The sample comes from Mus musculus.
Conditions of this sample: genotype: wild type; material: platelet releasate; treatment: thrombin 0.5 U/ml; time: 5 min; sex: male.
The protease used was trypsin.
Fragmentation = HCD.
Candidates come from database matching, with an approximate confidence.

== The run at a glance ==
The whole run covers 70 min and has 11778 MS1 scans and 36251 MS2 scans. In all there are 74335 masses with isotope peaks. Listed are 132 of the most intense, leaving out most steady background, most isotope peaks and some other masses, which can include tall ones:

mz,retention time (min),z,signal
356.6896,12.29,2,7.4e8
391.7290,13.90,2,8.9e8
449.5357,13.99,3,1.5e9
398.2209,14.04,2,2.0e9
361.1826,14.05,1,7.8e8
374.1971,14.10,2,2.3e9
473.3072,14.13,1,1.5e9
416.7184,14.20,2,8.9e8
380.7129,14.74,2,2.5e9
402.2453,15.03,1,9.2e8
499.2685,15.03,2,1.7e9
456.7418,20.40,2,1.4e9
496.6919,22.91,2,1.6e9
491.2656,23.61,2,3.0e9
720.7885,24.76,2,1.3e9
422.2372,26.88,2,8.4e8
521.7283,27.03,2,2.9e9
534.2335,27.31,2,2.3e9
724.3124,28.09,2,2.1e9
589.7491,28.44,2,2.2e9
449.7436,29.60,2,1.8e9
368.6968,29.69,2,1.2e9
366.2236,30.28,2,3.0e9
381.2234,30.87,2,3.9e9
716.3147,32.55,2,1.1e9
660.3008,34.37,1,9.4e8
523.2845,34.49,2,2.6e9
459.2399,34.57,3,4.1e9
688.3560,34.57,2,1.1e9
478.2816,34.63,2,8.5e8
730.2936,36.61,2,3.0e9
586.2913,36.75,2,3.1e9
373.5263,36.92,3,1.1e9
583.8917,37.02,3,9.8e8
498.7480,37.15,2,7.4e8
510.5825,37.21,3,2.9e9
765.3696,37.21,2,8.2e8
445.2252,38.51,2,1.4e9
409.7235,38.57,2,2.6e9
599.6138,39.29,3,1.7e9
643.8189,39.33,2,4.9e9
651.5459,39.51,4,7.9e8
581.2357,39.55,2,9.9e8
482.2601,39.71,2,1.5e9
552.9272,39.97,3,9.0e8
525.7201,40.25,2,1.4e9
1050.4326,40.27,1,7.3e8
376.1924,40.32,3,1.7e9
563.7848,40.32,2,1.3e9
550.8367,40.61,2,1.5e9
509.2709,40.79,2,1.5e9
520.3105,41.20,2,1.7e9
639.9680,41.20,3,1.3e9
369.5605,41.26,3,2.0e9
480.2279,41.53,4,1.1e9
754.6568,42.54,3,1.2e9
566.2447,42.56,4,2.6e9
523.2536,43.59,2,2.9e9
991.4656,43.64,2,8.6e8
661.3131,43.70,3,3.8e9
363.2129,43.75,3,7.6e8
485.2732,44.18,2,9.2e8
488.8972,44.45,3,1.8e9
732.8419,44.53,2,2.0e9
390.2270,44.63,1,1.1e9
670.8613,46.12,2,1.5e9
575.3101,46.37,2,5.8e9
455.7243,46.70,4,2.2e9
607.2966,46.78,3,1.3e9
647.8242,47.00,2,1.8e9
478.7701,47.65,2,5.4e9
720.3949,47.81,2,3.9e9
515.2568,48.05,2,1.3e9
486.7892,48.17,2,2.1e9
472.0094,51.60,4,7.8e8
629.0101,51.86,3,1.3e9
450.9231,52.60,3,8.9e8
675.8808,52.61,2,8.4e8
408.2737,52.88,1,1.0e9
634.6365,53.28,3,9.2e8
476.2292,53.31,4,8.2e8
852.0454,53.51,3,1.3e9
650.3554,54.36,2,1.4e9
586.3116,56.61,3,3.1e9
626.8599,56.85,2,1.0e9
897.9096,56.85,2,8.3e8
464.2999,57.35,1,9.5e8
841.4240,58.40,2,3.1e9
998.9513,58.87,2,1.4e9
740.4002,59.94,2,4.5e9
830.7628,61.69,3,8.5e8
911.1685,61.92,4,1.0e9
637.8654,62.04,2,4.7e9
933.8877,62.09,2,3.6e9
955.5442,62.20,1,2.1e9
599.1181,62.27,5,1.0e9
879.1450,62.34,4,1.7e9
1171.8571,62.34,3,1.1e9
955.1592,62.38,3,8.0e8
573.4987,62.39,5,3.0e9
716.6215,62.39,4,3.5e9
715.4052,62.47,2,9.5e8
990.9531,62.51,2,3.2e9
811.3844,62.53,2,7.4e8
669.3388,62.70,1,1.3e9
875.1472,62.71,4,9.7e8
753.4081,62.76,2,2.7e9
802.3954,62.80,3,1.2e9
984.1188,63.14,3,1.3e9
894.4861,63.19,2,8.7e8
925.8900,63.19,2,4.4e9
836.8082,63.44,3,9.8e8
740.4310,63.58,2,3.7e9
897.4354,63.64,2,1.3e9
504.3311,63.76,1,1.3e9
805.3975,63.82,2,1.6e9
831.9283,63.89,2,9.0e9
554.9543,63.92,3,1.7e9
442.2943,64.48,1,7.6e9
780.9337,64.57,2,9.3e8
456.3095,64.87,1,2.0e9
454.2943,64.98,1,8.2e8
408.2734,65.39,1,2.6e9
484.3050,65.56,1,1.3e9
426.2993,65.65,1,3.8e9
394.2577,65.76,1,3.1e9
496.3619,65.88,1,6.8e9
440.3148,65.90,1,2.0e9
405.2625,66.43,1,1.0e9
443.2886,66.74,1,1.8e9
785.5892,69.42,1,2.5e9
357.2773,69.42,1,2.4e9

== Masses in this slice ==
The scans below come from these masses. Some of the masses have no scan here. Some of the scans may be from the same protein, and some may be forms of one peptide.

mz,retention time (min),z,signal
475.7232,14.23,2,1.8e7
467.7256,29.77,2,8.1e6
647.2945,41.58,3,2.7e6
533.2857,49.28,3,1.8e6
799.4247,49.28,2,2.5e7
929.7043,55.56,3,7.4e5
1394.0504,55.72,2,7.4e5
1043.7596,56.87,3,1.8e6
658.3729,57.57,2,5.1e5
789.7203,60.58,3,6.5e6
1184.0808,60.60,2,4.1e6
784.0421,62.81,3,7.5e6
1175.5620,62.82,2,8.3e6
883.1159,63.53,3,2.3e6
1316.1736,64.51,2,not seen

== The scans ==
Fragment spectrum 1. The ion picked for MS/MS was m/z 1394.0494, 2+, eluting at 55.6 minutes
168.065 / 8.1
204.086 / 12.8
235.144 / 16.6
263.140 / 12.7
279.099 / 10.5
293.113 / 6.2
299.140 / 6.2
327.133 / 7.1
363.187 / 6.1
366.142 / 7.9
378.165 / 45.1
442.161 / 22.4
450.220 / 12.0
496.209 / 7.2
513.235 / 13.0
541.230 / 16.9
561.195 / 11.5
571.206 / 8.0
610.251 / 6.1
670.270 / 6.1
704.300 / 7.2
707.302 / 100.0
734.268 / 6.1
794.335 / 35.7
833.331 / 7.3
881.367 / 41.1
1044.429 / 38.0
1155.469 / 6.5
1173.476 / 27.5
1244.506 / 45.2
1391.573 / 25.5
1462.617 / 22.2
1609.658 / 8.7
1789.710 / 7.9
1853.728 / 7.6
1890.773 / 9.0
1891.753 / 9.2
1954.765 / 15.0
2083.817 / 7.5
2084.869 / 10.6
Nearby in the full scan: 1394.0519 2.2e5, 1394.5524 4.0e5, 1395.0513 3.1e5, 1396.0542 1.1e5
Interpretation: VYDYYETDEM[Oxidation]AFAEYSSPC[Carbamidomethyl]STDK
Assignment confidence: 99%
Alternative assignments: nothing close
From: Murinoglobulin-1 (Mug1, P28665)
What each peak is:
- 235.144: a2
- 263.140: b2
- 279.099: int(YD)
- 293.113: int(YE)
- 299.140: int(YY-CO)
- 327.133: int(YY)
- 363.187: y3
- 378.165: b3
- 442.161: int(YDY)
- 450.220: y4
- 513.235: a4
- 541.230: b4
- 561.195: int(PC[Carbamidomethyl]STD)
- 571.206: int(DYYE)
- 610.251: y5
- 704.300: b5
- 707.302: y6
- 794.335: y7
- 833.331: b6
- 881.367: y8
- 1044.429: y9
- 1155.469: y10-H2O
- 1173.476: y10
- 1244.506: y11
- 1391.573: y12
- 1462.617: y13
- 1609.658: y14
- 1853.728: y16
- 1890.773: y17-CH4SO
- 1954.765: y17
- 2083.817: y18

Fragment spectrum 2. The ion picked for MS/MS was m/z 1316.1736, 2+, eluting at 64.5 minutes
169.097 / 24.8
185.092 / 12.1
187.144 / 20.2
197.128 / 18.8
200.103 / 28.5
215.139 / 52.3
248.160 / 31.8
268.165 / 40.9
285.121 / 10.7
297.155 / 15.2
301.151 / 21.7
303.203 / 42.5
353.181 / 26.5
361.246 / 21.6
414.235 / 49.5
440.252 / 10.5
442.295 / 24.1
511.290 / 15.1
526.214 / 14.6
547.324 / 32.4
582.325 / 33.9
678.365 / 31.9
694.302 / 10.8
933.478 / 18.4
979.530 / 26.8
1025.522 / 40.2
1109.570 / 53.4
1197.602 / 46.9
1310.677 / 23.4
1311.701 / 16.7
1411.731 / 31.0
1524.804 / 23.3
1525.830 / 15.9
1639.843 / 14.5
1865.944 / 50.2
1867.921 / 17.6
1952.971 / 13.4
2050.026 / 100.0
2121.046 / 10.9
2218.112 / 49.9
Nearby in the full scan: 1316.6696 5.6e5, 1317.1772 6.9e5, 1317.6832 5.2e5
Interpretation: LTAQPAPSPEDLTLSMSTIMWLTK
Assignment confidence: 99%
Alternative assignments: nothing close
From: Murinoglobulin-1 (Mug1, P28665)
What each peak is:
- 169.097: int(PA)
- 185.092: int(PS)
- 187.144: a2
- 197.128: b2-H2O
- 200.103: int(AQ)
- 215.139: b2
- 248.160: y2
- 268.165: b3-H2O
- 297.155: int(AQP)
- 301.151: int(TAQ)
- 353.181: int(PAPS)
- 361.246: y3
- 414.235: b4
- 511.290: b5
- 526.214: int(PSPED)
- 547.324: y4
- 582.325: b6
- 678.365: y5
- 933.478: y16 2+
- 979.530: y8
- 1025.522: y18 2+
- 1109.570: y20 2+
- 1197.602: y10
- 1310.677: y11
- 1411.731: y12
- 1524.804: y13
- 1639.843: y14
- 1865.944: y16
- 1952.971: y17
- 2050.026: y18
- 2121.046: y19
- 2218.112: y20

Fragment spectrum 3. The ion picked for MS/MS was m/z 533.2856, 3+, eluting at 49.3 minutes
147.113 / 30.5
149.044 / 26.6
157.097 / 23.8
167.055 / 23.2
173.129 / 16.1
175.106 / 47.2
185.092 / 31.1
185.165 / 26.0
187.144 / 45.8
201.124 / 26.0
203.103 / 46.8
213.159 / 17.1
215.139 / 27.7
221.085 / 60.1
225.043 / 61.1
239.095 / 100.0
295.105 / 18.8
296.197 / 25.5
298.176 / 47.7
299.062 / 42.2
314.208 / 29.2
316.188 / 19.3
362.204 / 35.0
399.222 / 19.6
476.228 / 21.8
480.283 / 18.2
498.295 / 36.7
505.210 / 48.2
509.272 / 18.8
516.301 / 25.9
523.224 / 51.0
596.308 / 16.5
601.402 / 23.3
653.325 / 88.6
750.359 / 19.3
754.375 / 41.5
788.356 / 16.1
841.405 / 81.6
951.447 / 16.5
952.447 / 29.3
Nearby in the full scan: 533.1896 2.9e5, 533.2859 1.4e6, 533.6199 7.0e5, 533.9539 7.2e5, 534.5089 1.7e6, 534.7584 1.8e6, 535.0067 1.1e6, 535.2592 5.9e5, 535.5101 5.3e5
Interpretation: TTLVTIQSTGSFSQK
Assignment confidence: 99%
Alternative assignments: nothing close
From: Murinoglobulin-1 (Mug1, P28665)
What each peak is:
- 147.113: y1
- 173.129: int(VT-CO)
- 175.106: a2
- 185.092: b2-H2O
- 185.165: int(LV-CO)
- 187.144: int(TL-CO)
- 201.124: int(VT)
- 203.103: b2
- 213.159: int(LV)
- 215.139: int(TL)
- 296.197: int(TLV-H2O)
- 298.176: b3-H2O
- 314.208: int(TLV)
- 316.188: b3
- 362.204: y3
- 476.228: y9-H2O 2+
- 498.295: b5-H2O
- 509.272: y4
- 516.301: b5
- 596.308: y5
- 653.325: y6
- 754.375: y7
- 841.405: y8
- 951.447: y9-H2O
- 952.447: y9-NH3

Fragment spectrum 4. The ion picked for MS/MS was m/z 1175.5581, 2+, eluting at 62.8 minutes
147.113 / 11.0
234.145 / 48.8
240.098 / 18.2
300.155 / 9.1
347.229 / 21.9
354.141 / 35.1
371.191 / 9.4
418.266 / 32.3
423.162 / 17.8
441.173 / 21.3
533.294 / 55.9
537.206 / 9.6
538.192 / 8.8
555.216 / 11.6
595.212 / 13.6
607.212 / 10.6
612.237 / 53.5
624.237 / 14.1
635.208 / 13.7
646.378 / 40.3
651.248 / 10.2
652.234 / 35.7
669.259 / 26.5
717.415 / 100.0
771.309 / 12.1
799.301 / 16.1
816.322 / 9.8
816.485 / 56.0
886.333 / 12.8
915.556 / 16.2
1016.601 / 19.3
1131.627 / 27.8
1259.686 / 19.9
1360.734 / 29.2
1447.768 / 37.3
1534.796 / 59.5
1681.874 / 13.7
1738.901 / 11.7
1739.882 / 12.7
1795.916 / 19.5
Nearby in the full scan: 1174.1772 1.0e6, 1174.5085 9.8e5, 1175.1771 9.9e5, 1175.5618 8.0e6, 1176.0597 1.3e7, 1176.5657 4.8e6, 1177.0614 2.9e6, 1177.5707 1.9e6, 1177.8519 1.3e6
Interpretation: [Gln->pyro-Glu]-QQNSNGGFSSTQDTVVALDALSK
Assignment confidence: 99%
Alternative assignments: nothing close
From: Murinoglobulin-1 (Mug1, P28665) (or a close relative)
What each peak is:
- 147.113: y1
- 234.145: y2
- 240.098: b2
- 300.155: int(ALD)
- 347.229: y3
- 354.141: b3
- 371.191: int(ALDA)
- 418.266: y4
- 423.162: b4-H2O
- 441.173: b4
- 533.294: y5
- 537.206: b5-H2O
- 538.192: b5-NH3
- 555.216: b5
- 595.212: b6-NH3
- 612.237: b6
- 646.378: y6
- 651.248: b7-H2O
- 652.234: b7-NH3
- 669.259: b7
- 717.415: y7
- 799.301: b8-NH3
- 816.322: b8
- 816.485: y8
- 886.333: b9-NH3
- 915.556: y9
- 1016.601: y10
- 1131.627: y11
- 1259.686: y12
- 1360.734: y13
- 1447.768: y14
- 1534.796: y15
- 1681.874: y16
- 1738.901: y17
- 1795.916: y18

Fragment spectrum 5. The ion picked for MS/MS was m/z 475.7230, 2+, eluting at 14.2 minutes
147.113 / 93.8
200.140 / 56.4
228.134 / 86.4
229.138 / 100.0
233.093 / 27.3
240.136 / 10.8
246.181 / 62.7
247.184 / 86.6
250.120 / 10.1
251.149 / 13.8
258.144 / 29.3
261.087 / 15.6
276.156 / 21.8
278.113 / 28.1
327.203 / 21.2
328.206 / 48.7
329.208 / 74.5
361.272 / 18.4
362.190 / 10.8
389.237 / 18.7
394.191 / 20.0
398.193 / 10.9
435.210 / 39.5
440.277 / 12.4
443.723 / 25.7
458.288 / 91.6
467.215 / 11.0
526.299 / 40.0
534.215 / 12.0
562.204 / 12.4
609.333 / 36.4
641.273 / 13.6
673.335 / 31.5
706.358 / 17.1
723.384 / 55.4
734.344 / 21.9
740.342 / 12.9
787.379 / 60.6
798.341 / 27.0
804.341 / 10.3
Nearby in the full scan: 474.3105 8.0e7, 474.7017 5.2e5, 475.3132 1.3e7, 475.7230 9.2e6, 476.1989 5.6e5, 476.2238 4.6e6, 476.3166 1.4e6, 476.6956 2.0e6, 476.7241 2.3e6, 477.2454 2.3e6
Interpretation: YNM[Oxidation]HLEK
Assignment confidence: 99%
Alternative assignments: nothing close
From: Murinoglobulin-1 (Mug1, P28665) (or a close relative)
What each peak is:
- 147.113: y1
- 250.120: a2
- 258.144: y2-H2O
- 261.087: b2-NH3
- 276.156: y2
- 278.113: b2
- 362.190: y6-CH4SO 2+
- 389.237: y3
- 394.191: y6 2+
- 443.723: parent-CH4SO 2+
- 467.215: parent-NH3 2+
- 526.299: y4
- 534.215: a4
- 562.204: b4
- 609.333: y5-CH4SO
- 673.335: y5
- 723.384: y6-CH4SO
- 787.379: y6
- 804.341: b6

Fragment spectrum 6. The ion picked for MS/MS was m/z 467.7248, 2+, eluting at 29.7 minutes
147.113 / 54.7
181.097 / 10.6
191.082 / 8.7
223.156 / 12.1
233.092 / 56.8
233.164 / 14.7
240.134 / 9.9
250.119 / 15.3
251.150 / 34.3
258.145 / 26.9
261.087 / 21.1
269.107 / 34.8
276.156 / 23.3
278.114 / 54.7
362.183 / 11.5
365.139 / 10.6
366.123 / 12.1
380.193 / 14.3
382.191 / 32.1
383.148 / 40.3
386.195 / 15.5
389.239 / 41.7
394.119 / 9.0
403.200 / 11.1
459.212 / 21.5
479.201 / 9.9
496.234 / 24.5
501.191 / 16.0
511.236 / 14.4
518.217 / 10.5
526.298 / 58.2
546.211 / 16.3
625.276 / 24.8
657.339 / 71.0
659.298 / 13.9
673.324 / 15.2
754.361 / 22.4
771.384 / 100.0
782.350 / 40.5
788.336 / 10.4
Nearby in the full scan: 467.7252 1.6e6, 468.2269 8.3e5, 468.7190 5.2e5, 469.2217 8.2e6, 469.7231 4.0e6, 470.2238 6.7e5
Against scan 5, this peptide measures about 16.00 Da lighter. Recurring here: scan 5's b2, y1, y2, y3 and y4. Moved by the same mass, divided by the ion's charge: that scan's b4 to 546.211, b6 to 788.336, y5 to 657.339, y6 to 771.384, y6 2+ to 386.195.
Interpretation: YNMHLEK
Assignment confidence: 99%
Alternative assignments: nothing close
From: Murinoglobulin-1 (Mug1, P28665) (or a close relative)
What each peak is:
- 147.113: y1
- 223.156: int(HL-CO)
- 250.119: a2
- 251.150: int(HL)
- 258.145: y2-H2O
- 261.087: b2-NH3
- 269.107: int(MH)
- 276.156: y2
- 278.114: b2
- 362.183: int(HLE-H2O)
- 380.193: int(HLE)
- 382.191: int(MHL)
- 383.148: int(NMH)
- 386.195: y6 2+
- 389.239: y3
- 459.212: parent-NH3 2+
- 496.234: int(NMHL)
- 511.236: int(MHLE)
- 518.217: a4
- 526.298: y4
- 546.211: b4
- 657.339: y5
- 659.298: b5
- 754.361: y6-NH3
- 771.384: y6
- 788.336: b6

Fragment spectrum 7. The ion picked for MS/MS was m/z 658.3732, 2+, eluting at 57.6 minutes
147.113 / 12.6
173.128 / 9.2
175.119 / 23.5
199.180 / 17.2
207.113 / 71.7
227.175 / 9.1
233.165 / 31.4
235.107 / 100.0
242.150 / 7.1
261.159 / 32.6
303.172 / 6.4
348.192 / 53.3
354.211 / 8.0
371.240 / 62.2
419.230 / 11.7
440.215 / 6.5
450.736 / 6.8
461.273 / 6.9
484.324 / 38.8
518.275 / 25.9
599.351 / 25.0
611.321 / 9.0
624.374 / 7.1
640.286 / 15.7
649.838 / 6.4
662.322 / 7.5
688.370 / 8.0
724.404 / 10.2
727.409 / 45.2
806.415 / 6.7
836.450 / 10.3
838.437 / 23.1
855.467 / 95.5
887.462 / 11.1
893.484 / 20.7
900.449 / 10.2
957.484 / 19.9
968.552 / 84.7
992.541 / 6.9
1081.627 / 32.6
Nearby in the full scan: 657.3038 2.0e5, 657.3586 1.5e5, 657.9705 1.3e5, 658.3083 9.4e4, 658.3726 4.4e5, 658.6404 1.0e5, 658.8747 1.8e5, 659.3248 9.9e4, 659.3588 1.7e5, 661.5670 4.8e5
Interpretation: SFIIQQDIPVR
Assignment confidence: 99%
Alternative assignments: nothing close
From: Murinoglobulin-1 (Mug1, P28665)
What each peak is:
- 175.119: y1
- 199.180: int(II-CO)
- 207.113: a2
- 227.175: int(II)
- 233.165: int(FI-CO)
- 235.107: b2
- 242.150: int(IQ)
- 261.159: int(FI)
- 348.192: b3
- 354.211: y3-NH3
- 371.240: y3
- 419.230: y7-H2O 2+
- 461.273: b4
- 484.324: y4
- 599.351: y5
- 727.409: y6
- 838.437: y7-NH3
- 855.467: y7
- 968.552: y8
- 1081.627: y9

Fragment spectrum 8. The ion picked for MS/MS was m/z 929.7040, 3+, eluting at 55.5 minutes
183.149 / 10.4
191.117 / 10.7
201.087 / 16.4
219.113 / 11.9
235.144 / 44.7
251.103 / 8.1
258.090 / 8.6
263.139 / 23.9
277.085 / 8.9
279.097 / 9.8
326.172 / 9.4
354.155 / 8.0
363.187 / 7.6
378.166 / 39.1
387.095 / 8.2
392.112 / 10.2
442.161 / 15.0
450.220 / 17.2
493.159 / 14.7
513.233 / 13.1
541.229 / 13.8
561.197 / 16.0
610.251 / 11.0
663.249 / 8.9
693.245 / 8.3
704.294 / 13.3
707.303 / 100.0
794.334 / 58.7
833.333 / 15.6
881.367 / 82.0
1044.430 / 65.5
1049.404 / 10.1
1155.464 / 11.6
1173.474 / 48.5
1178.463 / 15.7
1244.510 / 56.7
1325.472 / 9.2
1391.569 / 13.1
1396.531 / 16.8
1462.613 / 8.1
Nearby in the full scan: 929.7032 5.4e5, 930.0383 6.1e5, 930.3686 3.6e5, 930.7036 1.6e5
Same neutral mass as scan 1, at another charge and at about the same time. The peaks in common include scan 1's y6, y7, y8, y9, y10, y11, y12 and y13.
Interpretation: VYDYYETDEM[Oxidation]AFAEYSSPC[Carbamidomethyl]STDK
Assignment confidence: 99%
Alternative assignments: nothing close
From: Murinoglobulin-1 (Mug1, P28665)
What each peak is:
- 191.117: int(AF-CO)
- 201.087: int(AE)
- 219.113: int(AF)
- 235.144: a2
- 251.103: int(YS)
- 258.090: int(PC[Carbamidomethyl])
- 263.139: b2
- 277.085: int(EM[Oxidation])
- 279.097: int(YD)
- 354.155: y6 2+
- 363.187: y3
- 378.166: b3
- 392.112: int(DEM[Oxidation])
- 442.161: int(YDY)
- 450.220: y4
- 493.159: int(TDEM[Oxidation])
- 513.233: a4
- 541.229: b4
- 561.197: int(PC[Carbamidomethyl]STD)
- 610.251: y5
- 704.294: b5
- 707.303: y6
- 794.334: y7
- 833.333: b6
- 881.367: y8
- 1044.430: y9
- 1049.404: b8
- 1155.464: y10-H2O
- 1173.474: y10
- 1178.463: b9
- 1244.510: y11
- 1391.569: y12
- 1396.531: b11
- 1462.613: y13

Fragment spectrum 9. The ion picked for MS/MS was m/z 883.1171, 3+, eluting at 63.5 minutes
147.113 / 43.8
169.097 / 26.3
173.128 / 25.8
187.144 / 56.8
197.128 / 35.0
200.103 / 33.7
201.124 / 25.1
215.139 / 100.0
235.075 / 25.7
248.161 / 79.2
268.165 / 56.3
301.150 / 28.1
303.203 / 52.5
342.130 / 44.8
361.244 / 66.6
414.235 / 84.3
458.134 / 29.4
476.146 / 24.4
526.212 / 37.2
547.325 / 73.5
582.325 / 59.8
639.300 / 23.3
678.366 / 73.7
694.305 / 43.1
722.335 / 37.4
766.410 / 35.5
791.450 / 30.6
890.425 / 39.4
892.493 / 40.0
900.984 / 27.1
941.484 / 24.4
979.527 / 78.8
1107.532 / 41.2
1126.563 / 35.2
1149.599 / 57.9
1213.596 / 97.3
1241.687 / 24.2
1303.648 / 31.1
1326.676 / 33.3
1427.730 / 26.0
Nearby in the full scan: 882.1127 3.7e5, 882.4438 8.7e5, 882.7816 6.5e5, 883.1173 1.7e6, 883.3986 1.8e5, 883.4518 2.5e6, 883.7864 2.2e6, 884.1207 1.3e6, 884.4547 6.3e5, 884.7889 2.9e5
Relative to scan 2, this peptide measures about 16.00 Da heavier. Shared peaks include scan 2's b2, b4, b6, y2, y3, y4, y5 and y8. Shifted by that mass: that scan's y10 to 1213.596, y11 to 1326.676, y12 to 1427.730.
Interpretation: LTAQPAPSPEDLTLSM[Oxidation]STIMWLTK
Assignment confidence: 99%
Alternative assignments: nothing close
From: Murinoglobulin-1 (Mug1, P28665)
What each peak is:
- 147.113: y1
- 169.097: int(PA)
- 173.128: int(LS-CO)
- 187.144: a2
- 197.128: b2-H2O
- 200.103: int(AQ)
- 201.124: int(LS)
- 215.139: b2
- 235.075: int(SM[Oxidation])
- 248.161: y2
- 268.165: b3-H2O
- 301.150: int(TAQ)
- 342.130: int(PED)
- 361.244: y3
- 414.235: b4
- 526.212: int(PSPED)
- 547.325: y4
- 582.325: b6
- 639.300: int(PSPEDL)
- 678.366: y5
- 766.410: b8
- 791.450: y6
- 892.493: y7
- 979.527: y8
- 1107.532: b11
- 1126.563: y9
- 1149.599: y10-CH4SO
- 1213.596: y10
- 1303.648: b13-H2O
- 1326.676: y11
- 1427.730: y12

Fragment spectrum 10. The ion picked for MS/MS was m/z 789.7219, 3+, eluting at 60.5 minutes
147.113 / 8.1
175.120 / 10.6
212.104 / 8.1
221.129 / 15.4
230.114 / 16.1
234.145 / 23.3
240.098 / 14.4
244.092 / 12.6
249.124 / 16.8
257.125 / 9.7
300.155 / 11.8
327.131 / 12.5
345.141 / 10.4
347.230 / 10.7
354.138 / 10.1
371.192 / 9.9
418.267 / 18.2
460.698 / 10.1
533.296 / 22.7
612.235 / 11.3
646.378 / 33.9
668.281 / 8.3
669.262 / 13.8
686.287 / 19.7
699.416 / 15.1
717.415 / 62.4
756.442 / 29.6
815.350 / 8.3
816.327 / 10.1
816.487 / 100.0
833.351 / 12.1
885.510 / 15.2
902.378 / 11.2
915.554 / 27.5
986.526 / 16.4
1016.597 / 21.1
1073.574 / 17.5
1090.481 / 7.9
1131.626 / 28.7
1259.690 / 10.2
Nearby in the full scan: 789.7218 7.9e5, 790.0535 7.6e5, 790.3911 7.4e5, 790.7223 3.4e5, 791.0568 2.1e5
Compared with scan 4, the neutral mass is about 17.04 Da heavier. Recurring here: scan 4's y5, y6, y7, y8, y9, y10, y11 and y12. Moved by the same mass: scan 4's b7 to 686.287, b8 to 833.351.
Interpretation: QQNSNGGFSSTQDTVVALDALSK
Assignment confidence: 99%
Alternative assignments: nothing close
From: Murinoglobulin-1 (Mug1, P28665) (or a close relative)
What each peak is:
- 147.113: y1
- 212.104: int(TQ-H2O)
- 230.114: int(TQ)
- 234.145: y2
- 240.098: b2-NH3
- 244.092: int(QD)
- 257.125: b2
- 300.155: int(ALD)
- 327.131: int(TQD-H2O)
- 345.141: int(TQD)
- 347.230: y3
- 354.138: b3-NH3
- 371.192: int(ALDA)
- 418.267: y4
- 533.296: y5
- 612.235: b6-NH3
- 646.378: y6
- 668.281: b7-H2O
- 669.262: b7-NH3
- 686.287: b7
- 717.415: y7
- 815.350: b8-H2O
- 816.327: b8-NH3
- 816.487: y8
- 833.351: b8
- 902.378: b9-H2O
- 915.554: y9
- 1016.597: y10
- 1131.626: y11
- 1259.690: y12

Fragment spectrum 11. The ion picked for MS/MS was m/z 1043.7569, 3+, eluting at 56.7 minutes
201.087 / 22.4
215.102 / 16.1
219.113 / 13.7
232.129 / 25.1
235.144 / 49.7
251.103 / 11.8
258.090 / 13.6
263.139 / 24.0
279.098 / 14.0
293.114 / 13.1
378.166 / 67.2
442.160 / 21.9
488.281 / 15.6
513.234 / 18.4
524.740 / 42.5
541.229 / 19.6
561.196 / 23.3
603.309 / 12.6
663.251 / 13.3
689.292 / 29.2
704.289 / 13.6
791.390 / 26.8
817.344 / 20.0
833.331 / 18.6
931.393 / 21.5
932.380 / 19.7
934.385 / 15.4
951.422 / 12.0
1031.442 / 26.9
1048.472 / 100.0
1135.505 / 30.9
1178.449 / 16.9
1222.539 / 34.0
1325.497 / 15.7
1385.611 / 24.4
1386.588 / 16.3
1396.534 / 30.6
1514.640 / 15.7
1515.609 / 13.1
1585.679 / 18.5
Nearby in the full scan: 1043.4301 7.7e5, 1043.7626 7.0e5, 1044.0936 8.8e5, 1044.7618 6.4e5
Interpretation: VYDYYETDEM[Oxidation]AFAEYSSPC[Carbamidomethyl]STDKQNV with an M+1 precursor
Assignment confidence: 99%
Alternative assignments: nothing close
From: Murinoglobulin-1 (Mug1, P28665)
What each peak is:
- 201.087: int(AE)
- 215.102: y2-NH3
- 219.113: int(AF)
- 232.129: y2
- 235.144: a2
- 251.103: int(YS)
- 258.090: int(PC[Carbamidomethyl])
- 263.139: b2
- 279.098: int(YD)
- 293.114: int(YE)
- 378.166: b3
- 442.160: int(YDY)
- 488.281: y4
- 513.234: a4
- 524.740: y9 2+
- 541.229: b4
- 561.196: int(PC[Carbamidomethyl]STD)
- 603.309: y5
- 689.292: int(PC[Carbamidomethyl]STDK)
- 704.289: b5
- 791.390: y7
- 833.331: b6
- 934.385: b7
- 951.422: y8
- 1031.442: y9-NH3
- 1048.472: y9
- 1135.505: y10
- 1178.449: b9
- 1222.539: y11
- 1325.497: b10
- 1385.611: y12
- 1396.534: b11
- 1514.640: y13
- 1585.679: y14

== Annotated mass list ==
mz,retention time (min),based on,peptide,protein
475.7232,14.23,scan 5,YNM[Oxidation]HLEK,Mug1 (or a close relative)
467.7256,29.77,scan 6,YNMHLEK,Mug1 (or a close relative)
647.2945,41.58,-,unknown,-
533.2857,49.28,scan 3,TTLVTIQSTGSFSQK,Mug1
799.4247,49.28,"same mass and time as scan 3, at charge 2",TTLVTIQSTGSFSQK,Mug1
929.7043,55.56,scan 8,VYDYYETDEM[Oxidation]AFAEYSSPC[Carbamidomethyl]STDK,Mug1
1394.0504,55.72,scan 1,VYDYYETDEM[Oxidation]AFAEYSSPC[Carbamidomethyl]STDK,Mug1
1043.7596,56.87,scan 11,VYDYYETDEM[Oxidation]AFAEYSSPC[Carbamidomethyl]STDKQNV with an M+1 precursor,Mug1
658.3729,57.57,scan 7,SFIIQQDIPVR,Mug1
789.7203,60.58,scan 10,QQNSNGGFSSTQDTVVALDALSK,Mug1 (or a close relative)
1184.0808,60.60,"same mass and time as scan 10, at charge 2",QQNSNGGFSSTQDTVVALDALSK,Mug1 (or a close relative)
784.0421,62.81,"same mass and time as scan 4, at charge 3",[Gln->pyro-Glu]-QQNSNGGFSSTQDTVVALDALSK,Mug1 (or a close relative)
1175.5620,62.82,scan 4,[Gln->pyro-Glu]-QQNSNGGFSSTQDTVVALDALSK,Mug1 (or a close relative)
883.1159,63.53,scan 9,LTAQPAPSPEDLTLSM[Oxidation]STIMWLTK,Mug1
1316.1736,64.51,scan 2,LTAQPAPSPEDLTLSMSTIMWLTK,Mug1

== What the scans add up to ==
- Scans 1, 2, 3, 4, 5, 6, 7, 8, 9, 10 and 11: 7 peptides of Murinoglobulin-1 (Mug1, P28665). These scans cover residues 1219-1265, 1277-1291, 1332-1338, 1432-1442 and 1451-1476 of its 1476 residues. 2 of the peptides could also come from a close relative.